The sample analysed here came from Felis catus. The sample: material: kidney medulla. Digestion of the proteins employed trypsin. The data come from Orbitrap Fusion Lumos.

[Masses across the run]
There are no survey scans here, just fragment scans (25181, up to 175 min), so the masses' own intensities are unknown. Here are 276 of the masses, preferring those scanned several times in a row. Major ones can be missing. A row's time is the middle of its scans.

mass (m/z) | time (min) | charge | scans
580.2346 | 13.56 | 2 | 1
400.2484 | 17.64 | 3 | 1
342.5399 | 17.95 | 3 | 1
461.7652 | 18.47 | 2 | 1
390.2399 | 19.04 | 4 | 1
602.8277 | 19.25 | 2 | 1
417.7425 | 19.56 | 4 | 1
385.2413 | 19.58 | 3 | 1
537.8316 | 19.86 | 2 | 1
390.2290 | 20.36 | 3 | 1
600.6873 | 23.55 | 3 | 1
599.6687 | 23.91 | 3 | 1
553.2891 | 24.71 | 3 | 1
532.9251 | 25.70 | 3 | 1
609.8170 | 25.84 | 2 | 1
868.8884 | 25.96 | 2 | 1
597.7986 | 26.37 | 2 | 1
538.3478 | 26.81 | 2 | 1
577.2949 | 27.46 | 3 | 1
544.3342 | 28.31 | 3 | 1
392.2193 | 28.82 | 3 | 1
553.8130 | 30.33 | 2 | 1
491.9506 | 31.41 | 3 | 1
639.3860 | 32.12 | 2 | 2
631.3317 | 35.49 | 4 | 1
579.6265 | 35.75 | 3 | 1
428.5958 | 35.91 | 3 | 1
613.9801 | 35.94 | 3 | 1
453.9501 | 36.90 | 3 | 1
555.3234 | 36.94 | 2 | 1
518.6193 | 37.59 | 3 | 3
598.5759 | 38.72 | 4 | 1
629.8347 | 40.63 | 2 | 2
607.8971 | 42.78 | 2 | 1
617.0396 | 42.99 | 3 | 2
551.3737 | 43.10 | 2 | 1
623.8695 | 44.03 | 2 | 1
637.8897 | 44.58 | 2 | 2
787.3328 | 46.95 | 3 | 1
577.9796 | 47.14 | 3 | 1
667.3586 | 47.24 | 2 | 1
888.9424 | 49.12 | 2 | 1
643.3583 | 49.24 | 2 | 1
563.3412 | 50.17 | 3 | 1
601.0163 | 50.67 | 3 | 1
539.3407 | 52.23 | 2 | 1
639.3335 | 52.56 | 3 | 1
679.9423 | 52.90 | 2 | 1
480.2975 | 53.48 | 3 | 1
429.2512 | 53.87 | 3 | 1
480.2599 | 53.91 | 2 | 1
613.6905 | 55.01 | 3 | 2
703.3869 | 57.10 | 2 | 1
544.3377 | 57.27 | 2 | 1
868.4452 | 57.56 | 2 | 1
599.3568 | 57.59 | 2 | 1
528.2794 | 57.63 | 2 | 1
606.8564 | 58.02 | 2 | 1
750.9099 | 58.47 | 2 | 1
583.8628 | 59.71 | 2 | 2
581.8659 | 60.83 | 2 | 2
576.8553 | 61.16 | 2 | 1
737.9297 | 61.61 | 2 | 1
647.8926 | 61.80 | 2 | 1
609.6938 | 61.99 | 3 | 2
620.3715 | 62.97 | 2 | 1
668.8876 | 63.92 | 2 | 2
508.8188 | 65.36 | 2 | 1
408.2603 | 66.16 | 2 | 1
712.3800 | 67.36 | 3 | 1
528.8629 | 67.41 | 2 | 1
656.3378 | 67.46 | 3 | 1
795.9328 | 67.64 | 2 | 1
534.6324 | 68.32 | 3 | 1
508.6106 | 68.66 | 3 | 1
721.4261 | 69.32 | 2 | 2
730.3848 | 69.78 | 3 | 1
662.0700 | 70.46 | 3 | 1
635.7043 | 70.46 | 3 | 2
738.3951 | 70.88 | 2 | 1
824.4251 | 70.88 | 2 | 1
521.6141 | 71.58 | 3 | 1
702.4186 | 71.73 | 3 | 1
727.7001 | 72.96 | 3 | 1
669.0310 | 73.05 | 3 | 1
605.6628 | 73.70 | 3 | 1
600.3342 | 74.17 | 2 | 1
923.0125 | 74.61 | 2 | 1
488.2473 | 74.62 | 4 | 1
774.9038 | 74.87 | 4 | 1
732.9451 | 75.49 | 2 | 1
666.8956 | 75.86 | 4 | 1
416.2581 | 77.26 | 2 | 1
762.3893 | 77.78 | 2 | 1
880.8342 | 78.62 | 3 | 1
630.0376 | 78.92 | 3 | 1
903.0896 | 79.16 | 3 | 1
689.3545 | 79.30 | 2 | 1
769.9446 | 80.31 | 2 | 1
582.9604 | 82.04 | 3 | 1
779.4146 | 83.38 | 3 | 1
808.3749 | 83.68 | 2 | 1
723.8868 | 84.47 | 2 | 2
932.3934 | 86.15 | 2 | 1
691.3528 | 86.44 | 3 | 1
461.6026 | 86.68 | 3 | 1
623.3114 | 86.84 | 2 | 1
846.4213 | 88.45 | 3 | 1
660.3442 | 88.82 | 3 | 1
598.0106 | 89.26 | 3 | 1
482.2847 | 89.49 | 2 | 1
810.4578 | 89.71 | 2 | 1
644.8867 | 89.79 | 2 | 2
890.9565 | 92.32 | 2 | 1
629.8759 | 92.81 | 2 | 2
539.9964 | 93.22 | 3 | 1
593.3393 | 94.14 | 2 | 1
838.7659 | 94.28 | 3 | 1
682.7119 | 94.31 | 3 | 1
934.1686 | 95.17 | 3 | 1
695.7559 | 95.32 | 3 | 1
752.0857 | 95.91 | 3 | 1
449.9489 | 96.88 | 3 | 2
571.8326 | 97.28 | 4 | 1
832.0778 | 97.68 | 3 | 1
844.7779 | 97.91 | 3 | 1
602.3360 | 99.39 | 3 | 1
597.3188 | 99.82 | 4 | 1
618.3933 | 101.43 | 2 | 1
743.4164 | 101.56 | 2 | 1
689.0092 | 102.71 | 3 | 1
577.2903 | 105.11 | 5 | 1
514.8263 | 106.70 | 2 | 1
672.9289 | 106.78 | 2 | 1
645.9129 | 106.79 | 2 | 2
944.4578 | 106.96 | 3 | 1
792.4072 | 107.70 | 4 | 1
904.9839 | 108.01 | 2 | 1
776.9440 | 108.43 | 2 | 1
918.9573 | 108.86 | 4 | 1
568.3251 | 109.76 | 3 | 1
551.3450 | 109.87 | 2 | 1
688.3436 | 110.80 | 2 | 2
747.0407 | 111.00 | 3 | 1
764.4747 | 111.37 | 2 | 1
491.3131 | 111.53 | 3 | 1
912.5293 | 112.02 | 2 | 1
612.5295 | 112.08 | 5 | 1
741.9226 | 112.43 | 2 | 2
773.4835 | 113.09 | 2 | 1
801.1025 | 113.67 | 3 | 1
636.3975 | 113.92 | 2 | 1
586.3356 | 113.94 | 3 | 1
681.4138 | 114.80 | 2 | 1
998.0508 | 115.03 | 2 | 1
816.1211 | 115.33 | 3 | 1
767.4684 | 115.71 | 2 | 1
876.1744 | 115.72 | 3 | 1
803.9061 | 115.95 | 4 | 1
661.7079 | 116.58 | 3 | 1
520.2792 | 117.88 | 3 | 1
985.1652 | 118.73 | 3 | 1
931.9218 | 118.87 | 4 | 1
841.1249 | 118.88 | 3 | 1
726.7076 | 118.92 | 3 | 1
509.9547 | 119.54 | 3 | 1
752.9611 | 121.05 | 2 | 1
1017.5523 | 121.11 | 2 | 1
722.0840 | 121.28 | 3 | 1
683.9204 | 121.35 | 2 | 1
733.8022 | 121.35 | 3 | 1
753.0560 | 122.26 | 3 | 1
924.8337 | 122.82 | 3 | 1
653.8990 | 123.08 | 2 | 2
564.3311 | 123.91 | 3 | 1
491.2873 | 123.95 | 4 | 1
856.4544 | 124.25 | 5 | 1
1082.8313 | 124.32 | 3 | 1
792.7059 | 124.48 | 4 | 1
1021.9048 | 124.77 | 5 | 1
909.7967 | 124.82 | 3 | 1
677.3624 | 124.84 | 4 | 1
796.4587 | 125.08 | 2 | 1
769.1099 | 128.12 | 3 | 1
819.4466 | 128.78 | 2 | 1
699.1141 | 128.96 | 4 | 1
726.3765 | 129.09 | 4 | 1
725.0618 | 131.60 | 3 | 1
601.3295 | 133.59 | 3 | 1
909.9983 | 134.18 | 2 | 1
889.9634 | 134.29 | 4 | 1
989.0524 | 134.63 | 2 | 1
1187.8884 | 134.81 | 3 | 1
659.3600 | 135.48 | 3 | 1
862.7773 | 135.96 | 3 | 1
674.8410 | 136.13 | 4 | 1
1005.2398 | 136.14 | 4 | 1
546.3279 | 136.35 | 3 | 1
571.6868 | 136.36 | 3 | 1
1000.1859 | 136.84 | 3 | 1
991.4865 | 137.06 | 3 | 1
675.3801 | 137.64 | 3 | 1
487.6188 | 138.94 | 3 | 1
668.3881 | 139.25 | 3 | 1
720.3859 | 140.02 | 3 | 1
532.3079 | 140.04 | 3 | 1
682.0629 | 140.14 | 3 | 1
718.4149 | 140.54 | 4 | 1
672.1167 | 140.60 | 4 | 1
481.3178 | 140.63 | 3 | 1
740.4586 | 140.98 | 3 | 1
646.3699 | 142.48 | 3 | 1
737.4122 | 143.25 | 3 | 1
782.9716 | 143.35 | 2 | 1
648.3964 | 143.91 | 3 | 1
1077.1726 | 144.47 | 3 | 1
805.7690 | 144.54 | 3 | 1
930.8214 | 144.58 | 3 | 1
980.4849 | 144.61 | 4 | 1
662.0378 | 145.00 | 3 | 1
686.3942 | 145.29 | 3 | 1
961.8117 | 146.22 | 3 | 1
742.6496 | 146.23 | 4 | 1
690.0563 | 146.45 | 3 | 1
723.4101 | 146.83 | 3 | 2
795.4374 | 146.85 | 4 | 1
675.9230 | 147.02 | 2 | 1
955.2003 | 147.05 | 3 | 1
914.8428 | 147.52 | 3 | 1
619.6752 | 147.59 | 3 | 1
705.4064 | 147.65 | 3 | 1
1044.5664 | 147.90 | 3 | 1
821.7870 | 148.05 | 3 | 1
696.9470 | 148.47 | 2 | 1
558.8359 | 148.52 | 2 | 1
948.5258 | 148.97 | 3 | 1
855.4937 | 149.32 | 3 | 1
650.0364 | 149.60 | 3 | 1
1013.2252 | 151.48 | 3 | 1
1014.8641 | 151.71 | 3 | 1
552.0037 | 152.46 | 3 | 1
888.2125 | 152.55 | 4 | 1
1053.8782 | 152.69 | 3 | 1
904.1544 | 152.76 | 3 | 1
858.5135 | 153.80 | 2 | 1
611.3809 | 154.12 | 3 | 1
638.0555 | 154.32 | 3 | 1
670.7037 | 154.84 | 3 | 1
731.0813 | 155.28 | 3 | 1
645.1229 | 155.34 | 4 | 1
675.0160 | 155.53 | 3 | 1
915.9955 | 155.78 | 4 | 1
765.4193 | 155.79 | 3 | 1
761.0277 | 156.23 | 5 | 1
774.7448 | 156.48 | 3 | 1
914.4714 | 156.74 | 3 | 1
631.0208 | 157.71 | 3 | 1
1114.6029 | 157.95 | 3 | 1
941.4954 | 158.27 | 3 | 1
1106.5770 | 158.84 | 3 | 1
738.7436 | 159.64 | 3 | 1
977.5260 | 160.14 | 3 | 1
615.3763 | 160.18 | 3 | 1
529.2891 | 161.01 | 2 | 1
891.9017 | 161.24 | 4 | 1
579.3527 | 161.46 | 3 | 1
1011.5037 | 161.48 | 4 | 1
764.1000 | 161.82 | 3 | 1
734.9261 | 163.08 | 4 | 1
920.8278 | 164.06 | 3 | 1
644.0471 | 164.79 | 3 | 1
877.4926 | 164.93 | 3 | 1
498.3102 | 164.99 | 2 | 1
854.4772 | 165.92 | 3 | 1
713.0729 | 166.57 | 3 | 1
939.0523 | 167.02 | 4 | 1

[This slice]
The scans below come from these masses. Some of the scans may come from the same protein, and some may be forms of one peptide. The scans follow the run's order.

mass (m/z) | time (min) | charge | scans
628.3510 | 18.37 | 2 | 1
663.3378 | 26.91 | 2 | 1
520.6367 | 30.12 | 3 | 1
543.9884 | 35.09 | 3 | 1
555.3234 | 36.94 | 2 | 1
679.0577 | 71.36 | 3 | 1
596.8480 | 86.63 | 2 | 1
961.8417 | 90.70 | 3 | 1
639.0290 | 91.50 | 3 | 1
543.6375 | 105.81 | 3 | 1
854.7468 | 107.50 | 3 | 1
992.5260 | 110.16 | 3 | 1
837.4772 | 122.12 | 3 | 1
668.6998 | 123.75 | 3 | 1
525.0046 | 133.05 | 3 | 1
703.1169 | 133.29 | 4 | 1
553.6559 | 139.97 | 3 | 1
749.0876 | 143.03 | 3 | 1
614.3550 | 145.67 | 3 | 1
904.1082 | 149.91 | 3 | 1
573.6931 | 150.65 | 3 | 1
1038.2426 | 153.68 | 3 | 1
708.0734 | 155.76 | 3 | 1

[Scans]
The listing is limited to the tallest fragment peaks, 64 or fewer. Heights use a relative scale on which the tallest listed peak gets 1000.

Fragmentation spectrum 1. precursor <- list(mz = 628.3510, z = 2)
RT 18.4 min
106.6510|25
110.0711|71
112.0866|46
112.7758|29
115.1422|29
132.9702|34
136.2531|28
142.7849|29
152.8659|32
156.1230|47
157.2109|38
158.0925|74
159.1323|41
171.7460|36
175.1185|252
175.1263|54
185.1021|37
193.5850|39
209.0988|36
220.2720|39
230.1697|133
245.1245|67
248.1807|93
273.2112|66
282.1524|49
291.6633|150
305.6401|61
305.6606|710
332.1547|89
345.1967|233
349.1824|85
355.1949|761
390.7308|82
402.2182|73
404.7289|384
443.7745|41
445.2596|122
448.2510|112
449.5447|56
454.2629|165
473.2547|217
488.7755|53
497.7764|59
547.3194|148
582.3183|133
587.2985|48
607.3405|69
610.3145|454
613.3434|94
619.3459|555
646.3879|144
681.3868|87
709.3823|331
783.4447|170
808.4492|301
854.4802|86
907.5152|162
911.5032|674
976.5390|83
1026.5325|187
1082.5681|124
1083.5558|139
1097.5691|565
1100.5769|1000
Interpreted peaks:
| m/z | ion |
|---|---|
| 175.1185 | y1 |
| 349.1824 | y3 |
| 448.2510 | y4 |
| 547.3194 | y5 |
| 646.3879 | y6 |
| 783.4447 | y7 |
| 854.4802 | y8 |
| 911.5032 | y9 |
| 345.1967 | b1 |
| 402.2182 | b2 |
| 473.2547 | b3 |
| 610.3145 | b4 |
| 709.3823 | b5 |
| 355.1949 | b5++ |
| 808.4492 | b6 |
| 404.7289 | b6++ |
| 907.5152 | b7 |
| 454.2629 | b7++ |
| 497.7764 | b8++ |
| 158.0925 | y1-NH3 |
| 245.1245 | y2-NH3 |
| 332.1547 | y3-NH3 |
| 976.5390 | b8-H2O |
| 488.7755 | b8-H2O++ |
| 445.2596 | a3 |
| 582.3183 | a4 |
| 681.3868 | a5 |
| 619.3459 | precursor-H2O++ |
| 110.0711 | imm(H) |
| 112.0866 | imm(R-NH3) |
| 230.1697 | tag ion |
Match: [+229.1629]-DGAHVVVSSR (99%)
Protein: Dehydrogenase/reductase SDR family member 4 (LOC101098145, A0ABI7ZW35)

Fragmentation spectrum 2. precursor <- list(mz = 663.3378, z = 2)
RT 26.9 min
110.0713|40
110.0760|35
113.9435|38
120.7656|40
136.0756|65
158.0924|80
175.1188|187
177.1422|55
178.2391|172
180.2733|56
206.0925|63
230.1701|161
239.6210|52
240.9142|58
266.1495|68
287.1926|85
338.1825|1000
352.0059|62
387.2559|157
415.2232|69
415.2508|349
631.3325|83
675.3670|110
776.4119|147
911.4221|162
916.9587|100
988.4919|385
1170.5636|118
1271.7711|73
Interpreted peaks:
| m/z | ion |
|---|---|
| 175.1188 | y1 |
| 338.1825 | y2 |
| 911.4221 | y7 |
| 287.1926 | b1 |
| 415.2508 | b2 |
| 675.3670 | b4 |
| 776.4119 | b5 |
| 988.4919 | b7 |
| 158.0924 | y1-NH3 |
| 387.2559 | a2 |
| 136.0756 | imm(Y) |
| 230.1701 | tag ion |
Match: [+229.1629]-GQPYTPDYR (99%)
Protein: inorganic diphosphatase (PPA2, A0ABI7ZF46)

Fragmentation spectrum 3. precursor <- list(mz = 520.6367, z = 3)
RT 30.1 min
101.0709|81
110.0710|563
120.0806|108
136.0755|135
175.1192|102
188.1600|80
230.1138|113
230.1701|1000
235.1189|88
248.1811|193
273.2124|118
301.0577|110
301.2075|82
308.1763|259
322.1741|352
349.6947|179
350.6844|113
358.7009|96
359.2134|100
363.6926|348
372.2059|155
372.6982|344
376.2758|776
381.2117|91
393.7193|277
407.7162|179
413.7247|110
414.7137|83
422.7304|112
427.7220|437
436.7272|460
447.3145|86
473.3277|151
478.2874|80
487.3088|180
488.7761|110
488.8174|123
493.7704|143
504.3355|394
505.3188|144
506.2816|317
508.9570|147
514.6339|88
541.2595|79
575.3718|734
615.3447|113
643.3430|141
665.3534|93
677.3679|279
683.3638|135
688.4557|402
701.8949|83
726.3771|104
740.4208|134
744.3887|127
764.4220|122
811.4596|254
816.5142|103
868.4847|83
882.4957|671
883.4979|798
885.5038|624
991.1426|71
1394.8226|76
Interpreted peaks:
| m/z | ion |
|---|---|
| 376.2758 | y1 |
| 504.3355 | y2 |
| 575.3718 | y3 |
| 688.4557 | y4 |
| 816.5142 | y5 |
| 359.2134 | b1 |
| 506.2816 | b2 |
| 643.3430 | b3 |
| 322.1741 | b3++ |
| 744.3887 | b4 |
| 372.6982 | b4++ |
| 436.7272 | b5++ |
| 487.3088 | y2-NH3 |
| 726.3771 | b4-H2O |
| 363.6926 | b4-H2O++ |
| 427.7220 | b5-H2O++ |
| 478.2874 | a2 |
| 615.3447 | a3 |
| 514.6339 | precursor-H2O+++ |
| 230.1138 | internal TQ |
| 101.0709 | imm(Q) |
| 110.0710 | imm(H) |
| 120.0806 | imm(F) |
| 230.1701 | tag ion |
Match: [+229.1629]-EFHTQLAQK[+229.1629] (99%)
Protein: GRIP domain-containing protein (GOLGA4, A0ABI7WRJ9)

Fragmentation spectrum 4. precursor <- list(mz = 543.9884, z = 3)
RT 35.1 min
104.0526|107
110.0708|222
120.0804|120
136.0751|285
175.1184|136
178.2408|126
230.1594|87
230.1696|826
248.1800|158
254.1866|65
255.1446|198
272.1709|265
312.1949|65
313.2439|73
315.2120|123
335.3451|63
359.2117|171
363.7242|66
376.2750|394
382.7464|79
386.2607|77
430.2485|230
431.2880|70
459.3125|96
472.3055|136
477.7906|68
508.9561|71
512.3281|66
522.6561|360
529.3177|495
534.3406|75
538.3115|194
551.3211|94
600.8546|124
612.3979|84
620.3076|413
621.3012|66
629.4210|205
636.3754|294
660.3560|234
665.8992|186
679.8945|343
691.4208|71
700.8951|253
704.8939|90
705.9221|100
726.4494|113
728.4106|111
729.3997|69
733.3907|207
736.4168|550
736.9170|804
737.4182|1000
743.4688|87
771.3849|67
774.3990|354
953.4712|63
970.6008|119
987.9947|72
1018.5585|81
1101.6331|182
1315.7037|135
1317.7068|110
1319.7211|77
Interpreted peaks:
| m/z | ion |
|---|---|
| 175.1184 | y1 |
| 272.1709 | y2 |
| 629.4210 | y3 |
| 743.4688 | y4 |
| 970.6008 | y6 |
| 1101.6331 | y7 |
| 551.3211 | y7++ |
| 600.8546 | y8++ |
| 636.3754 | y9++ |
| 359.2117 | b1 |
| 430.2485 | b2 |
| 529.3177 | b3 |
| 660.3560 | b4 |
| 774.3990 | b5 |
| 679.8945 | b8++ |
| 255.1446 | y2-NH3 |
| 612.3979 | y3-NH3 |
| 726.4494 | y4-NH3 |
| 363.7242 | y4-NH3++ |
| 538.3115 | precursor-NH3+++ |
| 104.0526 | imm(M) |
| 230.1696 | tag ion |
Match: [+229.1629]-EAVMNINK[+229.1629]PR (99%)
Protein: Vitamin K-dependent protein S (PROS1, A0ABI7XN73)

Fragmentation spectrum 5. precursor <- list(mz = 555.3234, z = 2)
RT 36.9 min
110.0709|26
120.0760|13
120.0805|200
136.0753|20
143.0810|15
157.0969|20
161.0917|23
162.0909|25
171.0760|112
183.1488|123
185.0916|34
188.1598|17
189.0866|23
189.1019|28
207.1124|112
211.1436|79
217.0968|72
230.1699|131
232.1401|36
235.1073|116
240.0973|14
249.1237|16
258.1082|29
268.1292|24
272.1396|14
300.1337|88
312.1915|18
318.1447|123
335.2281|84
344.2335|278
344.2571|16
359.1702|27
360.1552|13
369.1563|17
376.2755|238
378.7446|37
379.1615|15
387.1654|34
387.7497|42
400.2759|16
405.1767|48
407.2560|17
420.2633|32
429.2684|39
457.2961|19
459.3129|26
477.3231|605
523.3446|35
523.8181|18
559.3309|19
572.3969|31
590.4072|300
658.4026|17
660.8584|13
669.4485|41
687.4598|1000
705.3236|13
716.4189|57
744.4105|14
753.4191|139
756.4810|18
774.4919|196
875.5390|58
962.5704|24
Interpreted peaks:
| m/z | ion |
|---|---|
| 376.2755 | y1 |
| 477.3231 | y2 |
| 590.4072 | y3 |
| 687.4598 | y4 |
| 344.2335 | y4++ |
| 774.4919 | y5 |
| 387.7497 | y5++ |
| 875.5390 | y6 |
| 962.5704 | y7 |
| 235.1073 | b2 |
| 459.3129 | y2-H2O |
| 572.3969 | y3-H2O |
| 669.4485 | y4-H2O |
| 335.2281 | y4-H2O++ |
| 756.4810 | y5-H2O |
| 378.7446 | y5-H2O++ |
| 429.2684 | y6-H2O++ |
| 217.0968 | b2-H2O |
| 318.1447 | b3-H2O |
| 405.1767 | b4-H2O |
| 207.1124 | a2 |
| 157.0969 | internal SP-CO |
| 161.0917 | internal ST-CO |
| 171.0760 | internal ST-H2O |
| 183.1488 | internal PL-CO |
| 185.0916 | internal SP |
| 189.0866 | internal ST |
| 211.1436 | internal PL |
| 312.1915 | internal PLT |
| 120.0805 | imm(F) |
| 230.1699 | tag ion |
Match: FSTSPLTK[+229.1629] (99%)
Protein: Lipase A, lysosomal acid type (LIPA, A0ABI7WC50)

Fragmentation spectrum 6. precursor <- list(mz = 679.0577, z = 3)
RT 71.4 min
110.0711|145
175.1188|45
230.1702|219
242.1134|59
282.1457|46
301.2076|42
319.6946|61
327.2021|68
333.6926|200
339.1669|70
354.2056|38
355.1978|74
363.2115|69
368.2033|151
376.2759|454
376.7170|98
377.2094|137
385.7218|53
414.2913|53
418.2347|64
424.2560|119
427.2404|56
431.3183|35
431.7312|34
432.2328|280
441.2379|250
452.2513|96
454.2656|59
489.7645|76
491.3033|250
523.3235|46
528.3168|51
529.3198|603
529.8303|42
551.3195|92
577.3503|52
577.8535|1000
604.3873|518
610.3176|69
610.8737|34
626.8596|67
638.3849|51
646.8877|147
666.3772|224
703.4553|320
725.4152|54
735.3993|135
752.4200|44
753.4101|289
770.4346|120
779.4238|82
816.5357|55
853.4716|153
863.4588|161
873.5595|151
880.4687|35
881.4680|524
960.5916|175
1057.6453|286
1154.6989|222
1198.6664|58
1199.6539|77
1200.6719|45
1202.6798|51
Interpreted peaks:
| m/z | ion |
|---|---|
| 376.2759 | y1 |
| 491.3033 | y2 |
| 604.3873 | y3 |
| 703.4553 | y4 |
| 816.5357 | y5 |
| 873.5595 | y6 |
| 960.5916 | y7 |
| 1057.6453 | y8 |
| 1154.6989 | y9 |
| 577.8535 | y9++ |
| 301.2076 | b1 |
| 414.2913 | b2 |
| 529.3198 | b3 |
| 666.3772 | b4 |
| 333.6926 | b4++ |
| 753.4101 | b5 |
| 377.2094 | b5++ |
| 881.4680 | b6 |
| 441.2379 | b6++ |
| 489.7645 | b7++ |
| 610.3176 | b10++ |
| 735.3993 | b5-H2O |
| 368.2033 | b5-H2O++ |
| 863.4588 | b6-H2O |
| 432.2328 | b6-H2O++ |
| 638.3849 | a4 |
| 725.4152 | a5 |
| 853.4716 | a6 |
| 242.1134 | internal PSG |
| 282.1457 | internal PPS |
| 339.1669 | internal PPSG |
| 355.1978 | internal PSGL |
| 452.2513 | internal PPSGL |
| 454.2656 | internal PSGLV |
| 551.3195 | internal PPSGLV |
| 110.0711 | imm(H) |
| 230.1702 | tag ion |
Match: [+229.1629]-ALDHSQPPSGLVIDK[+229.1629] (99%)
Protein: PDZ and LIM domain 1 (PDLIM1, A0ABI7XWP8)

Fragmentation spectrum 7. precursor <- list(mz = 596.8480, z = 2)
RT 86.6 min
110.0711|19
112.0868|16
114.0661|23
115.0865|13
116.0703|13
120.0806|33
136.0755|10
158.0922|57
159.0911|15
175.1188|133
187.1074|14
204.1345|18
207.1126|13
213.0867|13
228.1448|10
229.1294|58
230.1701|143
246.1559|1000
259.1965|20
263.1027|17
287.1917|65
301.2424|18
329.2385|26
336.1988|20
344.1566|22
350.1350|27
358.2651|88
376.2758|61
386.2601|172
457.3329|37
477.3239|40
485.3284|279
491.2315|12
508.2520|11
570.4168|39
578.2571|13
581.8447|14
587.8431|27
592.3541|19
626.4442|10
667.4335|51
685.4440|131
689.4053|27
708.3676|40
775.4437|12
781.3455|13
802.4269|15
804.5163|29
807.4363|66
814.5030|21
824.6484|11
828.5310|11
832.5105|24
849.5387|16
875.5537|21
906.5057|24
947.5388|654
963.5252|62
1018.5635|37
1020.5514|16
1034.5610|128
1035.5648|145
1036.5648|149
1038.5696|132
Interpreted peaks:
| m/z | ion |
|---|---|
| 175.1188 | y1 |
| 246.1559 | y2 |
| 508.2520 | y4 |
| 708.3676 | y6 |
| 807.4363 | y7 |
| 906.5057 | y8 |
| 287.1917 | b1 |
| 386.2601 | b2 |
| 485.3284 | b3 |
| 685.4440 | b5 |
| 832.5105 | b6 |
| 947.5388 | b7 |
| 158.0922 | y1-NH3 |
| 228.1448 | y2-H2O |
| 229.1294 | y2-NH3 |
| 344.1566 | y3-NH3 |
| 578.2571 | y5-NH3 |
| 667.4335 | b5-H2O |
| 814.5030 | b6-H2O |
| 259.1965 | a1 |
| 358.2651 | a2 |
| 457.3329 | a3 |
| 804.5163 | a6 |
| 587.8431 | precursor-H2O++ |
| 263.1027 | internal FD |
| 350.1350 | internal SFD |
| 112.0868 | imm(R-NH3) |
| 120.0806 | imm(F) |
| 230.1701 | tag ion |
Match: [+229.1629]-GVVISFDAR (99%)
Protein: Phosphoglucomutase 2 (PGM2, A0ABI7YVM4)

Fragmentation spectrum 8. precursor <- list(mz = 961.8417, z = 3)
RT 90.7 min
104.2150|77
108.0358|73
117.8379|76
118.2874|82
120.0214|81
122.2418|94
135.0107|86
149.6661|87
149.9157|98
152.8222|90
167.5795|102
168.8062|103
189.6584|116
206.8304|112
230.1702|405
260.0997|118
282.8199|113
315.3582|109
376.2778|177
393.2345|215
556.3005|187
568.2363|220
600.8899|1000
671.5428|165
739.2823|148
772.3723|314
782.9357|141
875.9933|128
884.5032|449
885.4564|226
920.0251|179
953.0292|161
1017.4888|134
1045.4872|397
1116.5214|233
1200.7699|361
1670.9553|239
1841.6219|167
Interpreted peaks:
| m/z | ion |
|---|---|
| 376.2778 | y1 |
| 1200.7699 | y6 |
| 600.8899 | y6++ |
| 1670.9553 | y11 |
| 884.5032 | y12++ |
| 920.0251 | y13++ |
| 393.2345 | b1 |
| 556.3005 | b2 |
| 772.3723 | b4 |
| 885.4564 | b5 |
| 1045.4872 | b6 |
| 1116.5214 | b7 |
| 875.9933 | y12-NH3++ |
| 1017.4888 | a6 |
| 568.2363 | internal PPGNSD |
| 230.1702 | tag ion |
Match: [+229.1629]-YYSELC[+57.0215]APPGNSDPEQLK[+229.1629]K[+229.1629] (99%)
Protein: Phosphoglucomutase 2 (PGM2, A0ABI7YVM4)

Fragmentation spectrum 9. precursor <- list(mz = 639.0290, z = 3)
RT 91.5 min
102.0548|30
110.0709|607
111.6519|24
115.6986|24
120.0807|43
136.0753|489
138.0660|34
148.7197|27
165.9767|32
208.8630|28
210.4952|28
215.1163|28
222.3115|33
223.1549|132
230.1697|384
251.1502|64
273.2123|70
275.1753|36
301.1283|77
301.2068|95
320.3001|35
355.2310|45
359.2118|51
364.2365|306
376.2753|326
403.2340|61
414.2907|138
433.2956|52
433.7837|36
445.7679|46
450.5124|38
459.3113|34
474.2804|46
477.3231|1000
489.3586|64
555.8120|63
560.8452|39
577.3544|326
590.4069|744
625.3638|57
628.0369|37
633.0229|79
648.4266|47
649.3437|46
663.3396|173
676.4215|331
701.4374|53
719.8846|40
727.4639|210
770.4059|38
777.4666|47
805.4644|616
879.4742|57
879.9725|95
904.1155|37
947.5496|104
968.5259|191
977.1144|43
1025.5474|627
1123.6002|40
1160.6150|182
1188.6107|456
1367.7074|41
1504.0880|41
Interpreted peaks:
| m/z | ion |
|---|---|
| 376.2753 | y1 |
| 477.3231 | y2 |
| 590.4069 | y3 |
| 727.4639 | y4 |
| 364.2365 | y4++ |
| 445.7679 | y5++ |
| 947.5496 | y6 |
| 474.2804 | y6++ |
| 555.8120 | y7++ |
| 301.2068 | b1 |
| 414.2907 | b2 |
| 577.3544 | b3 |
| 676.4215 | b4 |
| 805.4644 | b5 |
| 968.5259 | b6 |
| 1025.5474 | b7 |
| 1188.6107 | b8 |
| 663.3396 | b9++ |
| 719.8846 | b10++ |
| 770.4059 | b11++ |
| 459.3113 | y2-H2O |
| 355.2310 | y4-H2O++ |
| 273.2123 | a1 |
| 648.4266 | a4 |
| 777.4666 | a5 |
| 1160.6150 | a8 |
| 633.0229 | precursor-H2O+++ |
| 223.1549 | internal HI-CO |
| 251.1502 | internal HI |
| 301.1283 | internal YH |
| 102.0548 | imm(E) |
| 110.0709 | imm(H) |
| 136.0753 | imm(Y) |
| 230.1697 | tag ion |
Match: [+229.1629]-AIYVEYGYHITK[+229.1629] (99%)
Protein: Phosphoglucomutase 2 (PGM2, A0ABI7YVM4)

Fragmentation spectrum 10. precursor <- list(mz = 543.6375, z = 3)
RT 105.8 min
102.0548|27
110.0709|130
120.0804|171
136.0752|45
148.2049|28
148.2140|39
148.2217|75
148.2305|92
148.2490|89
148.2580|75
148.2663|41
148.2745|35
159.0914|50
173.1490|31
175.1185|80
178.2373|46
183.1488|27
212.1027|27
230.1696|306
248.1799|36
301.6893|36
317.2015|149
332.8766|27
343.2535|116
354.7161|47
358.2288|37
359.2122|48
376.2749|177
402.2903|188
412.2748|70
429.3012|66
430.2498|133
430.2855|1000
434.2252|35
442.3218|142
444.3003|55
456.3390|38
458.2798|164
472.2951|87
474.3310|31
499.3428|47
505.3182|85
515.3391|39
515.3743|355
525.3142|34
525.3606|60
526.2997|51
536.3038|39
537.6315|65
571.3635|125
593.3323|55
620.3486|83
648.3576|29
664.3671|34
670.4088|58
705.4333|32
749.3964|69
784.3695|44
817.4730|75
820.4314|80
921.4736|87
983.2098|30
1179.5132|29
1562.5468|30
Interpreted peaks:
| m/z | ion |
|---|---|
| 175.1185 | y1 |
| 620.3486 | y5 |
| 749.3964 | y6 |
| 820.4314 | y7 |
| 921.4736 | y8 |
| 343.2535 | b1 |
| 458.2798 | b2 |
| 571.3635 | b3 |
| 354.7161 | b4++ |
| 430.2855 | a2 |
| 537.6315 | precursor-H2O+++ |
| 102.0548 | imm(E) |
| 110.0709 | imm(H) |
| 120.0804 | imm(F) |
| 230.1696 | tag ion |
Match: [+229.1629]-LDLHTAEQAFVR (99%)
Protein: WD repeat-containing protein 35 (WDR35, A0ABI7XP18)

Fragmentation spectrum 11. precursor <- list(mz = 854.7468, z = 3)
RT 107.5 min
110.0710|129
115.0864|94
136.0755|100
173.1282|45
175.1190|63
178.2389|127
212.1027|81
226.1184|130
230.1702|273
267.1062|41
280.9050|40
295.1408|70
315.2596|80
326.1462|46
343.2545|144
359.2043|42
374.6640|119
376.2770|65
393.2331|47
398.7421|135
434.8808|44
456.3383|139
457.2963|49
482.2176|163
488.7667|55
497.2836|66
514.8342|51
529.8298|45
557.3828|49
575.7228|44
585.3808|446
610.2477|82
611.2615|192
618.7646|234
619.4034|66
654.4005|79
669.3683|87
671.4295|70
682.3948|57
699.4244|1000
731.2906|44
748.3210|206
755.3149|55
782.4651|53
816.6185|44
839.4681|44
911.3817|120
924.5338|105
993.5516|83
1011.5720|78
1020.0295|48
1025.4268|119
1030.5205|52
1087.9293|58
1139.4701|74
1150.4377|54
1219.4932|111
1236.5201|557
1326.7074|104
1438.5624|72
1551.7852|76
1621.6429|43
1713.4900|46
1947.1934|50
Interpreted peaks:
| m/z | ion |
|---|---|
| 175.1190 | y1 |
| 482.2176 | y3 |
| 611.2615 | y4 |
| 748.3210 | y5 |
| 374.6640 | y5++ |
| 911.3817 | y6 |
| 1025.4268 | y7 |
| 1139.4701 | y8 |
| 1236.5201 | y9 |
| 618.7646 | y9++ |
| 343.2545 | b1 |
| 456.3383 | b2 |
| 585.3808 | b3 |
| 699.4244 | b4 |
| 924.5338 | b6 |
| 1011.5720 | b7 |
| 1326.7074 | b10 |
| 731.2906 | y5-NH3 |
| 1219.4932 | y9-NH3 |
| 610.2477 | y9-NH3++ |
| 682.3948 | b4-NH3 |
| 993.5516 | b7-H2O |
| 315.2596 | a1 |
| 557.3828 | a3 |
| 671.4295 | a4 |
| 212.1027 | internal NP |
| 226.1184 | internal PQ |
| 326.1462 | internal PNN |
| 755.3149 | internal PNNYHE |
| 110.0710 | imm(H) |
| 136.0755 | imm(Y) |
| 230.1702 | tag ion |
Match: [+229.1629]-ILENPQSLSDPNNYHEFC[+57.0215]R (99%)
Protein: Importin N-terminal domain-containing protein (XPO7, A0ABI7Z9S0)

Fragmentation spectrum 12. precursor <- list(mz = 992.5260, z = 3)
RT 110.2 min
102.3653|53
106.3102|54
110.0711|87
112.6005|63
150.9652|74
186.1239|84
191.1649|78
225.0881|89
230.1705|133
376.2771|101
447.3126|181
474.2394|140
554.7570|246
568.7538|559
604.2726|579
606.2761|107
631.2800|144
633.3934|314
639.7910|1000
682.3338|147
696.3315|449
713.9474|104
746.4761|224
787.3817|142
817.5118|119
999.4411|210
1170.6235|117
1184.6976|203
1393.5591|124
Interpreted peaks: nothing assigned
Match: none found

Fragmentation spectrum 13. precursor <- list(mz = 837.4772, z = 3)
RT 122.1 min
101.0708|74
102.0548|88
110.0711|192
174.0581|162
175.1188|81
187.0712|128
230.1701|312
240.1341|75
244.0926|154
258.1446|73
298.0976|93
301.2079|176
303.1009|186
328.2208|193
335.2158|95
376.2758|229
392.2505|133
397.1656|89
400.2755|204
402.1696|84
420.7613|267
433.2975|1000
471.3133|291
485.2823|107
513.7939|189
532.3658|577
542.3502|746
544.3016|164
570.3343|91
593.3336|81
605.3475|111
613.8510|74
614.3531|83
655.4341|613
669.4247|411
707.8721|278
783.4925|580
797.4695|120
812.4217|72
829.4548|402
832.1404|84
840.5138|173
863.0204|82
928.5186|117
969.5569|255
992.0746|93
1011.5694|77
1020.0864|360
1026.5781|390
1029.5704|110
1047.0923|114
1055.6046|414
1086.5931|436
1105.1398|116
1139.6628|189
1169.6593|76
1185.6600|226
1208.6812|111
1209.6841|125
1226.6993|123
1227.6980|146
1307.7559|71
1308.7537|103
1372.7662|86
Interpreted peaks:
| m/z | ion |
|---|---|
| 376.2758 | y1 |
| 433.2975 | y2 |
| 532.3658 | y3 |
| 669.4247 | y4 |
| 335.2158 | y4++ |
| 829.4548 | y5 |
| 928.5186 | y6 |
| 1029.5704 | y7 |
| 1086.5931 | y8 |
| 1185.6600 | y9 |
| 593.3336 | y9++ |
| 301.2079 | b1 |
| 400.2755 | b2 |
| 471.3133 | b3 |
| 542.3502 | b4 |
| 655.4341 | b5 |
| 783.4925 | b6 |
| 840.5138 | b7 |
| 969.5569 | b8 |
| 1026.5781 | b9 |
| 1139.6628 | b10 |
| 1226.6993 | b11 |
| 812.4217 | y5-NH3 |
| 1011.5694 | y7-H2O |
| 1208.6812 | b11-H2O |
| 1307.7559 | b12-H2O |
| 187.0712 | internal GE |
| 240.1341 | internal GLS-H2O |
| 244.0926 | internal GEG |
| 258.1446 | internal GLS |
| 298.0976 | internal C[+57.0215]H |
| 397.1656 | internal VC[+57.0215]H |
| 101.0708 | imm(Q) |
| 102.0548 | imm(E) |
| 110.0711 | imm(H) |
| 230.1701 | tag ion |
| 1209.6841 | b11-H2O isotope |
| 1227.6980 | b11 isotope |
| 1308.7537 | b12-H2O isotope |
Match: [+229.1629]-AVAALQGEGLSVVGTVC[+57.0215]HVGK[+229.1629] (99%)
Protein: Dehydrogenase/reductase SDR family member 4 (LOC101098145, A0ABI7ZW35)

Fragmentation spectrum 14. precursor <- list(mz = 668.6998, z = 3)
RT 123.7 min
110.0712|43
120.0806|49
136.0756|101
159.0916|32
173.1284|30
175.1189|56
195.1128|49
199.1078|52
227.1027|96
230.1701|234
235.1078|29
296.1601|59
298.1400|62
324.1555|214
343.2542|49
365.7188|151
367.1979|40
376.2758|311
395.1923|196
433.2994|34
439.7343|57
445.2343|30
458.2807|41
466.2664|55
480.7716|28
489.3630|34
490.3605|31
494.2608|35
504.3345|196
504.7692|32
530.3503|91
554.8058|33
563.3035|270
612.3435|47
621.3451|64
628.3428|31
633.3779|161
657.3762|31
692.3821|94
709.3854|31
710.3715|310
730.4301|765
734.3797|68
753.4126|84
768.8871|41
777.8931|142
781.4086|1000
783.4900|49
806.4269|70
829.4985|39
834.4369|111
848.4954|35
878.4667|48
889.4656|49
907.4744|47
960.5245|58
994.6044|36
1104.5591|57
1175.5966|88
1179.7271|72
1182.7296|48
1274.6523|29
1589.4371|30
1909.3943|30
Interpreted peaks:
| m/z | ion |
|---|---|
| 376.2758 | y1 |
| 504.3345 | y2 |
| 633.3779 | y3 |
| 730.4301 | y4 |
| 365.7188 | y4++ |
| 829.4985 | y5 |
| 612.3435 | y9++ |
| 563.3035 | b3 |
| 710.3715 | b4 |
| 781.4086 | b5 |
| 878.4667 | b6 |
| 1104.5591 | b8 |
| 1175.5966 | b9 |
| 1274.6523 | b10 |
| 753.4126 | a5 |
| 195.1128 | internal PP |
| 199.1078 | internal PE-CO |
| 227.1027 | internal PE |
| 298.1400 | internal PEA |
| 324.1555 | internal PPE |
| 395.1923 | internal APPE |
| 494.2608 | internal PPEAV |
| 120.0806 | imm(F) |
| 230.1701 | tag ion |
Match: [+229.1629]-AFDFAPPEAVPEQK[+229.1629] (99%)
Protein: Phosphoglucomutase 2 (PGM2, A0ABI7YVM4)

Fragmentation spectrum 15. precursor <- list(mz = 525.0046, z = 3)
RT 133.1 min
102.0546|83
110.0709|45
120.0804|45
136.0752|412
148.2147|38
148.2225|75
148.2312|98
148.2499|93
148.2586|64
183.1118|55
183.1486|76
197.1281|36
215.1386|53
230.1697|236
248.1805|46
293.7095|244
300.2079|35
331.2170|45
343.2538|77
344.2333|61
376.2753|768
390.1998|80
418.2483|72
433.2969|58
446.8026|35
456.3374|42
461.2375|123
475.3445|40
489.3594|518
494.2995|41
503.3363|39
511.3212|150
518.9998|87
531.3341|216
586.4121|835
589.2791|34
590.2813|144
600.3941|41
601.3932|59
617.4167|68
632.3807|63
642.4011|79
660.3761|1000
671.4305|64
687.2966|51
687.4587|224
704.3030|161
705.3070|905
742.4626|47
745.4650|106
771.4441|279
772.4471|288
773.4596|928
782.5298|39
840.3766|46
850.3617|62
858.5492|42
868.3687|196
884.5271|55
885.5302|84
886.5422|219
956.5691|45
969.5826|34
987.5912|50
Interpreted peaks:
| m/z | ion |
|---|---|
| 376.2753 | y1 |
| 489.3594 | y2 |
| 586.4121 | y3 |
| 293.7095 | y3++ |
| 687.4587 | y4 |
| 344.2333 | y4++ |
| 331.2170 | b1 |
| 418.2483 | b2 |
| 531.3341 | b3 |
| 660.3761 | b4 |
| 773.4596 | b5 |
| 886.5422 | b6 |
| 987.5912 | b7 |
| 782.5298 | y5-H2O |
| 969.5826 | b7-H2O |
| 503.3363 | a3 |
| 632.3807 | a4 |
| 745.4650 | a5 |
| 858.5492 | a6 |
| 518.9998 | precursor-H2O+++ |
| 197.1281 | internal LT-H2O |
| 215.1386 | internal LT |
| 102.0546 | imm(E) |
| 230.1697 | tag ion |
Match: [+229.1629]-TSLELLTPLK[+229.1629] (99%)
Protein: Vitamin K-dependent protein S (PROS1, A0ABI7XN73)

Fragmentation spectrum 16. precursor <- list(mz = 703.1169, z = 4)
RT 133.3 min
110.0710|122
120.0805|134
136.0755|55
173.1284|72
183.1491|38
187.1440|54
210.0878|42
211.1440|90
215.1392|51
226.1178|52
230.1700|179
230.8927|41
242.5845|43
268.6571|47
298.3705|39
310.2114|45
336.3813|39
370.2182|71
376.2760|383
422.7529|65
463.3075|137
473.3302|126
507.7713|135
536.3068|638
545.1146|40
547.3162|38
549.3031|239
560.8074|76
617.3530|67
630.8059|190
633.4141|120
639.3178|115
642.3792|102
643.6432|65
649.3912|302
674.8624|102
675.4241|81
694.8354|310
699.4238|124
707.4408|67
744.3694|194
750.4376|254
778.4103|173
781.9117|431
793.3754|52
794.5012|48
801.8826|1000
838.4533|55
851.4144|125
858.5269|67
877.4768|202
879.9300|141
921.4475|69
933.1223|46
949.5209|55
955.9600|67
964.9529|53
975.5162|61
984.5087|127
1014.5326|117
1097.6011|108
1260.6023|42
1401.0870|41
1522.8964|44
Interpreted peaks:
| m/z | ion |
|---|---|
| 376.2760 | y1 |
| 536.3068 | y2 |
| 268.6571 | y2++ |
| 649.3912 | y3 |
| 750.4376 | y4 |
| 778.4103 | b4 |
| 877.4768 | b5 |
| 1014.5326 | b6 |
| 507.7713 | b6++ |
| 1260.6023 | b8 |
| 630.8059 | b8++ |
| 694.8354 | b9++ |
| 744.3694 | b10++ |
| 801.8826 | b11++ |
| 851.4144 | b12++ |
| 879.9300 | b13++ |
| 793.3754 | b11-NH3++ |
| 921.4475 | b14-H2O++ |
| 187.1440 | internal LT-CO |
| 215.1392 | internal LT |
| 110.0710 | imm(H) |
| 136.0755 | imm(Y) |
| 230.1700 | tag ion |
Match: [+229.1629]-AYWQVHMDQVDVGTSLTLC[+57.0215]K[+229.1629] (99%)
Protein: Cathepsin D (A0ABI7W5T3)

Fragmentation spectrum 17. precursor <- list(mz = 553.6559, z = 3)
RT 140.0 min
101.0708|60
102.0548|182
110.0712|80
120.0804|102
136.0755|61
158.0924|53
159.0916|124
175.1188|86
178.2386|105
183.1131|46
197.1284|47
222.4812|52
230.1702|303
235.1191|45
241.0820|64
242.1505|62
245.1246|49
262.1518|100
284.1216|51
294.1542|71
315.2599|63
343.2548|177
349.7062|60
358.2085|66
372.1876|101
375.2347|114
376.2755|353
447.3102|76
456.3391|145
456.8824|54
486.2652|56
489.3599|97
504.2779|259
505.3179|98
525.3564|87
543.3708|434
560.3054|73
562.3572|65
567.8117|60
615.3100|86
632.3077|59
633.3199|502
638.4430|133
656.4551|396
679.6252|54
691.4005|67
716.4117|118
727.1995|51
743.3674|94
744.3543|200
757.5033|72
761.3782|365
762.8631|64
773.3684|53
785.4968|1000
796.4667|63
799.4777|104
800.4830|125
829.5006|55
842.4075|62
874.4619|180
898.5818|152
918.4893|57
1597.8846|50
Interpreted peaks:
| m/z | ion |
|---|---|
| 175.1188 | y1 |
| 262.1518 | y2 |
| 375.2347 | y3 |
| 504.2779 | y4 |
| 633.3199 | y5 |
| 761.3782 | y6 |
| 874.4619 | y7 |
| 343.2548 | b1 |
| 456.3391 | b2 |
| 543.3708 | b3 |
| 656.4551 | b4 |
| 785.4968 | b5 |
| 898.5818 | b6 |
| 158.0924 | y1-NH3 |
| 245.1246 | y2-NH3 |
| 358.2085 | y3-NH3 |
| 486.2652 | y4-H2O |
| 615.3100 | y5-H2O |
| 743.3674 | y6-H2O |
| 744.3543 | y6-NH3 |
| 372.1876 | y6-H2O++ |
| 525.3564 | b3-H2O |
| 638.4430 | b4-H2O |
| 315.2599 | a1 |
| 757.5033 | a5 |
| 242.1505 | internal LQ |
| 101.0708 | imm(Q) |
| 102.0548 | imm(E) |
| 230.1702 | tag ion |
Match: [+229.1629]-LLSLELQEELSR (99%)
Protein: Canopy FGF signaling regulator 4 (CNPY4, A0ABI7W5M9)

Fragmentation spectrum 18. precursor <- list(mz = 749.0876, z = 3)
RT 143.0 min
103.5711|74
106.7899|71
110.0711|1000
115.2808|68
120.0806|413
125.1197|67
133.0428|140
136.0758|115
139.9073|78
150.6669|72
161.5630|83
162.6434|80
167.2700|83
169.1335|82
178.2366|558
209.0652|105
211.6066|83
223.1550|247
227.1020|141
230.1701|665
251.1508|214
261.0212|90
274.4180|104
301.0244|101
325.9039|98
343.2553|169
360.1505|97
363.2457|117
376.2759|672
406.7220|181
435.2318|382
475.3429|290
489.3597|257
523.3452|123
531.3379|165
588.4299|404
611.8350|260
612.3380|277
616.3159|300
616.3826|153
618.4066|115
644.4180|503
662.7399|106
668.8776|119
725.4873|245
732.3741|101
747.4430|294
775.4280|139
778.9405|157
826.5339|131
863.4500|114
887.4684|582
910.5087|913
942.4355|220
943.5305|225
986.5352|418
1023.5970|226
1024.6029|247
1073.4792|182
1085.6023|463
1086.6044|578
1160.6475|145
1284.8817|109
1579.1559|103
Interpreted peaks:
| m/z | ion |
|---|---|
| 376.2759 | y1 |
| 489.3597 | y2 |
| 618.4066 | y3 |
| 747.4430 | y4 |
| 910.5087 | y5 |
| 1023.5970 | y6 |
| 1160.6475 | y7 |
| 616.3159 | b4 |
| 887.4684 | b7 |
| 986.5352 | b8 |
| 1085.6023 | b9 |
| 611.8350 | b10++ |
| 110.0711 | imm(H) |
| 136.0758 | imm(Y) |
| 230.1701 | tag ion |
| 612.3380 | b10++ isotope |
| 1024.6029 | y6 isotope |
| 1086.6044 | b9 isotope |
Match: [+229.1629]-SSPDLTGVVHIYEELK[+229.1629] (99%)
Protein: Target of myb1 like 2 membrane trafficking protein (TOM1L2, A0ABI8AER0)

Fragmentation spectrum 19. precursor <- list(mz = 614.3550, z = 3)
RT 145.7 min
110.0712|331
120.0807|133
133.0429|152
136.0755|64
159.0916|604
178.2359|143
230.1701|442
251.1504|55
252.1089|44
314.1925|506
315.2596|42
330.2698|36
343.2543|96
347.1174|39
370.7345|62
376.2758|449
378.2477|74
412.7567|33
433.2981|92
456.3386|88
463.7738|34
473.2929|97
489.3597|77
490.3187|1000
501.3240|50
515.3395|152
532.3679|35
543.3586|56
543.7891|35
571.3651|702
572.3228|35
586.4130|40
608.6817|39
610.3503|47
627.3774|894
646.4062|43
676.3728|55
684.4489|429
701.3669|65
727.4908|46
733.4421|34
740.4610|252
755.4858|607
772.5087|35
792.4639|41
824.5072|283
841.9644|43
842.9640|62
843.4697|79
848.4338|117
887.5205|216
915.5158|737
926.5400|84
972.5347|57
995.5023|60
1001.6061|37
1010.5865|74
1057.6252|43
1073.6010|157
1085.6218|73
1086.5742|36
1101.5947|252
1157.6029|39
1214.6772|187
Interpreted peaks:
| m/z | ion |
|---|---|
| 376.2758 | y1 |
| 490.3187 | y2 |
| 627.3774 | y3 |
| 314.1925 | y3++ |
| 740.4610 | y4 |
| 370.7345 | y4++ |
| 926.5400 | y5 |
| 463.7738 | y5++ |
| 1086.5742 | y6 |
| 543.7891 | y6++ |
| 1157.6029 | y7 |
| 343.2543 | b1 |
| 456.3386 | b2 |
| 571.3651 | b3 |
| 684.4489 | b4 |
| 755.4858 | b5 |
| 915.5158 | b6 |
| 1101.5947 | b7 |
| 1214.6772 | b8 |
| 676.3728 | b9++ |
| 473.2929 | y2-NH3 |
| 610.3503 | y3-NH3 |
| 315.2596 | a1 |
| 727.4908 | a5 |
| 887.5205 | a6 |
| 1073.6010 | a7 |
| 608.6817 | precursor-NH3+++ |
| 251.1504 | internal LH |
| 252.1089 | internal HN |
| 347.1174 | internal C[+57.0215]W |
| 110.0712 | imm(H) |
| 133.0429 | imm(C(cam)) |
| 159.0916 | imm(W) |
| 230.1701 | tag ion |
Match: [+229.1629]-LLDIAC[+57.0215]WLHNK[+229.1629] (99%)
Protein: Cathepsin D (A0ABI7W5T3)

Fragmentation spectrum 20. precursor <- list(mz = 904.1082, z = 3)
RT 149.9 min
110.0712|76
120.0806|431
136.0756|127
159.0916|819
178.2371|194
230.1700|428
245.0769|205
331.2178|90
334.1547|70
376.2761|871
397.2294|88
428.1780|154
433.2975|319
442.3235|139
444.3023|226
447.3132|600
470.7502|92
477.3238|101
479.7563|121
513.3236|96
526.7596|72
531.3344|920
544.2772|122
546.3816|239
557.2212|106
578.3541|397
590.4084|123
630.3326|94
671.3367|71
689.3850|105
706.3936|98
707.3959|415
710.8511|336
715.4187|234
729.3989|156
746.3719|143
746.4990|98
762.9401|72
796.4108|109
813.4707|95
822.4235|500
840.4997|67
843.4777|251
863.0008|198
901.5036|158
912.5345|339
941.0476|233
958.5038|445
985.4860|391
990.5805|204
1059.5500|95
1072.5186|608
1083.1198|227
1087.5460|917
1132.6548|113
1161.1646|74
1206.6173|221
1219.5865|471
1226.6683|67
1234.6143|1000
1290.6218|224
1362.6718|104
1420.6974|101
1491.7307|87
Interpreted peaks:
| m/z | ion |
|---|---|
| 376.2761 | y1 |
| 447.3132 | y2 |
| 578.3541 | y3 |
| 707.3959 | y4 |
| 822.4235 | y5 |
| 985.4860 | y6 |
| 1072.5186 | y7 |
| 1219.5865 | y8 |
| 1290.6218 | y9 |
| 331.2178 | b1 |
| 444.3023 | b2 |
| 531.3344 | b3 |
| 715.4187 | b5 |
| 843.4777 | b6 |
| 958.5038 | b7 |
| 1087.5460 | b8 |
| 1234.6143 | b9 |
| 1420.6974 | b10 |
| 1491.7307 | b11 |
| 689.3850 | y4-H2O |
| 513.3236 | b3-H2O |
| 1059.5500 | a8 |
| 1206.6173 | a9 |
| 245.0769 | internal DE |
| 334.1547 | internal FW |
| 428.1780 | internal PSQD |
| 557.2212 | internal PSQDE |
| 120.0806 | imm(F) |
| 136.0756 | imm(Y) |
| 159.0916 | imm(W) |
| 230.1700 | tag ion |
Match: [+229.1629]-TLSPSQDEFWAFSYDEMAK[+229.1629] (99%)
Protein: Lipase A, lysosomal acid type (LIPA, A0ABI7WC50)
Probably mixed in: [+229.1629]-LVPNM[+15.9949]TPEVVSEQVTSYLTK[+229.1629] [z=3] - b2 442.3235, y2 477.3238, y3 590.4084, y5 840.4997, b6 901.5036, b9 1226.6683

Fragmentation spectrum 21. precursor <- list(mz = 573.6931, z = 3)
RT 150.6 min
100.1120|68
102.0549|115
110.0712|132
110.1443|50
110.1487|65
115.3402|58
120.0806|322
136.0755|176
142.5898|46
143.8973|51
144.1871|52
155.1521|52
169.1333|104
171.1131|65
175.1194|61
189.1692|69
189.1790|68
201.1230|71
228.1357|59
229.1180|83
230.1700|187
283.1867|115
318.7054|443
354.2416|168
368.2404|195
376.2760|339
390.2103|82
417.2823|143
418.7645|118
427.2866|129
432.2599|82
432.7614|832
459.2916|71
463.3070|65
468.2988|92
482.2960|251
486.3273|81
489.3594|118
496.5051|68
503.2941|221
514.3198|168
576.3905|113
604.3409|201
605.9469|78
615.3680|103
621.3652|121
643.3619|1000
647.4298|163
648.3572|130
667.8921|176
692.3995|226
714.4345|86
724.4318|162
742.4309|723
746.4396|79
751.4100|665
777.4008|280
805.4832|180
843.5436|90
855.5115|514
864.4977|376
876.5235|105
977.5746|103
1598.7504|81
Interpreted peaks:
| m/z | ion |
|---|---|
| 376.2760 | y1 |
| 489.3594 | y2 |
| 576.3905 | y3 |
| 647.4298 | y4 |
| 843.5436 | y6 |
| 621.3652 | b3 |
| 692.3995 | b4 |
| 805.4832 | b5 |
| 876.5235 | b6 |
| 120.0806 | imm(F) |
| 230.1700 | tag ion |
Match: [+229.1629]-MFLALAPVASIK[+229.1629] (99%)
Protein: Lipase A, lysosomal acid type (LIPA, A0ABI7WC50)

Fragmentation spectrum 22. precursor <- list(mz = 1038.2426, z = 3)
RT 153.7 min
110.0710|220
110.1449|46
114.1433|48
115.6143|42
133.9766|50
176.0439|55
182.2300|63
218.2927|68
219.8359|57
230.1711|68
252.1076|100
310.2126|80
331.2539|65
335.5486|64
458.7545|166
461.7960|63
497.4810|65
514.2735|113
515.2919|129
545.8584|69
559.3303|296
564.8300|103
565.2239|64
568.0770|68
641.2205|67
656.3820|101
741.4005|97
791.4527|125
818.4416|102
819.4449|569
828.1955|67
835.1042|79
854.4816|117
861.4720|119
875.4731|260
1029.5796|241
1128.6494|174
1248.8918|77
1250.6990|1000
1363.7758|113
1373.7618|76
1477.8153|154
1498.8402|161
Interpreted peaks:
| m/z | ion |
|---|---|
| 514.2735 | y5 |
| 741.4005 | y7 |
| 854.4816 | y8 |
| 1250.6990 | y11 |
| 1363.7758 | y12 |
| 1477.8153 | y13 |
| 559.3303 | b3 |
| 656.3820 | b4 |
| 819.4449 | b5 |
| 1029.5796 | b7 |
| 1128.6494 | b8 |
| 1498.8402 | b12 |
| 818.4416 | b13++ |
| 875.4731 | b14++ |
| 791.4527 | a5 |
| 252.1076 | internal HN |
| 310.2126 | internal PLV |
| 110.0710 | imm(H) |
| 230.1711 | tag ion |
Match: [+229.1629]-TVEPYPLVIAGEHNIPWLLNLPGQGR (90%)
Protein: Gamma-glutamylaminecyclotransferase (GGACT, A0ABI7WN98)

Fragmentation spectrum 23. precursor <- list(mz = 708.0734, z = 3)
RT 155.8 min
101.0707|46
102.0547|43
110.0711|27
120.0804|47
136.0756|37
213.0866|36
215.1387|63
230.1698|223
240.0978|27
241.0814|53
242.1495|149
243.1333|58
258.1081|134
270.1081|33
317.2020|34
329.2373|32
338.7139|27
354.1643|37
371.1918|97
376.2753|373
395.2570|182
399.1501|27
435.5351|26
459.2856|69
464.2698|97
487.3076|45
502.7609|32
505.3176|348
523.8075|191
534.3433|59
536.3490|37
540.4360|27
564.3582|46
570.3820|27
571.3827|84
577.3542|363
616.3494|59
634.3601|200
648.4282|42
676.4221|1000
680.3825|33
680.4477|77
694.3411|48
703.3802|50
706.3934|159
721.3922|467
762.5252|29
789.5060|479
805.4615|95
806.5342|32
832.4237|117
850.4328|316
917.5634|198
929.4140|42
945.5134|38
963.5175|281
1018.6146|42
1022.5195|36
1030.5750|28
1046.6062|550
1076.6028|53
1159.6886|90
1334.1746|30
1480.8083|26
Interpreted peaks:
| m/z | ion |
|---|---|
| 376.2753 | y1 |
| 505.3176 | y2 |
| 634.3601 | y3 |
| 721.3922 | y4 |
| 850.4328 | y5 |
| 963.5175 | y6 |
| 1076.6028 | y7 |
| 317.2020 | b1 |
| 464.2698 | b2 |
| 577.3542 | b3 |
| 676.4221 | b4 |
| 789.5060 | b5 |
| 917.5634 | b6 |
| 1046.6062 | b7 |
| 1159.6886 | b8 |
| 487.3076 | y2-H2O |
| 616.3494 | y3-H2O |
| 703.3802 | y4-H2O |
| 832.4237 | y5-H2O |
| 945.5134 | y6-H2O |
| 648.4282 | a4 |
| 1018.6146 | a7 |
| 215.1387 | internal EI-CO |
| 240.0978 | internal QE-H2O |
| 242.1495 | internal LQ |
| 243.1333 | internal EI |
| 258.1081 | internal QE |
| 371.1918 | internal LQE |
| 101.0707 | imm(Q) |
| 102.0547 | imm(E) |
| 120.0804 | imm(F) |
| 230.1698 | tag ion |
Match: [+229.1629]-SFLVLQEILESEEK[+229.1629] (99%)
Protein: PDZ and LIM domain 1 (PDLIM1, A0ABI7XWP8)

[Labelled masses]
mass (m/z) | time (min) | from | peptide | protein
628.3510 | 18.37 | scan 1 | [+229.1629]-DGAHVVVSSR | Dehydrogenase/reductase SDR family member 4 (A0ABI7ZW35)
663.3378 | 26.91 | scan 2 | [+229.1629]-GQPYTPDYR | PPA2
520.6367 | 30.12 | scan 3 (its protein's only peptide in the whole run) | [+229.1629]-EFHTQLAQK[+229.1629] | GOLGA4 (rests on one peptide)
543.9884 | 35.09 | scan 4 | [+229.1629]-EAVMNINK[+229.1629]PR | PROS1
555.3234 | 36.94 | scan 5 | FSTSPLTK[+229.1629] | LIPA
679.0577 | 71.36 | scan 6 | [+229.1629]-ALDHSQPPSGLVIDK[+229.1629] | PDLIM1
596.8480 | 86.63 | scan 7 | [+229.1629]-GVVISFDAR | PGM2
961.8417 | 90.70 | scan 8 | [+229.1629]-YYSELC[+57.0215]APPGNSDPEQLK[+229.1629]K[+229.1629] | PGM2
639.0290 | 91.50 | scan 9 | [+229.1629]-AIYVEYGYHITK[+229.1629] | PGM2
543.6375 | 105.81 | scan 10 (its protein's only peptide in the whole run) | [+229.1629]-LDLHTAEQAFVR | WDR35 (rests on one peptide)
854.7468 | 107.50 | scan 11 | [+229.1629]-ILENPQSLSDPNNYHEFC[+57.0215]R | XPO7
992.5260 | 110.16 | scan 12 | no label | -
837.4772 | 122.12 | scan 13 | [+229.1629]-AVAALQGEGLSVVGTVC[+57.0215]HVGK[+229.1629] | Dehydrogenase/reductase SDR family member 4 (A0ABI7ZW35)
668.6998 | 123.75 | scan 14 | [+229.1629]-AFDFAPPEAVPEQK[+229.1629] | PGM2
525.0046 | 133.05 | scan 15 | [+229.1629]-TSLELLTPLK[+229.1629] | PROS1
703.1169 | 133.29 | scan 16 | [+229.1629]-AYWQVHMDQVDVGTSLTLC[+57.0215]K[+229.1629] | Cathepsin D (A0ABI7W5T3)
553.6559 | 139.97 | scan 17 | [+229.1629]-LLSLELQEELSR | CNPY4
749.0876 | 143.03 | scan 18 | [+229.1629]-SSPDLTGVVHIYEELK[+229.1629] | TOM1L2
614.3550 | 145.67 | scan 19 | [+229.1629]-LLDIAC[+57.0215]WLHNK[+229.1629] | Cathepsin D (A0ABI7W5T3)
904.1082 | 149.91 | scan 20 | [+229.1629]-TLSPSQDEFWAFSYDEMAK[+229.1629] | LIPA
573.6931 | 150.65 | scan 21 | [+229.1629]-MFLALAPVASIK[+229.1629] | LIPA
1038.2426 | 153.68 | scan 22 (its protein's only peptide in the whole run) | [+229.1629]-TVEPYPLVIAGEHNIPWLLNLPGQGR | GGACT (rests on one peptide)
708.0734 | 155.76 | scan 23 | [+229.1629]-SFLVLQEILESEEK[+229.1629] | PDLIM1

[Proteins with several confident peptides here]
- Scans 1 and 13: 2 peptides of Dehydrogenase/reductase SDR family member 4 (LOC101098145, A0ABI7ZW35). These scans cover residues 56-65 and 73-93 of its 307 residues.
- Scans 4 and 15: 2 peptides of Vitamin K-dependent protein S (PROS1, A0ABI7XN73). These scans cover residues 444-453 and 623-632 of its 717 residues.
- Scans 5, 20 and 21: 3 peptides of Lipase A, lysosomal acid type (LIPA, A0ABI7WC50). These scans cover residues 257-275 and 322-341 of its 517 residues.
- Scans 6 and 23: 2 peptides of PDZ and LIM domain 1 (PDLIM1, A0ABI7XWP8). These scans cover residues 212-226 and 249-262 of its 363 residues.
- Scans 7, 8, 9 and 14: 4 peptides of Phosphoglucomutase 2 (PGM2, A0ABI7YVM4). These scans cover residues 100-108, 269-282, 467-478 and 568-586 of its 612 residues.
- Scans 16 and 19: 2 peptides of Cathepsin D (A0ABI7W5T3). These scans cover residues 113-123 and 265-284 of its 409 residues.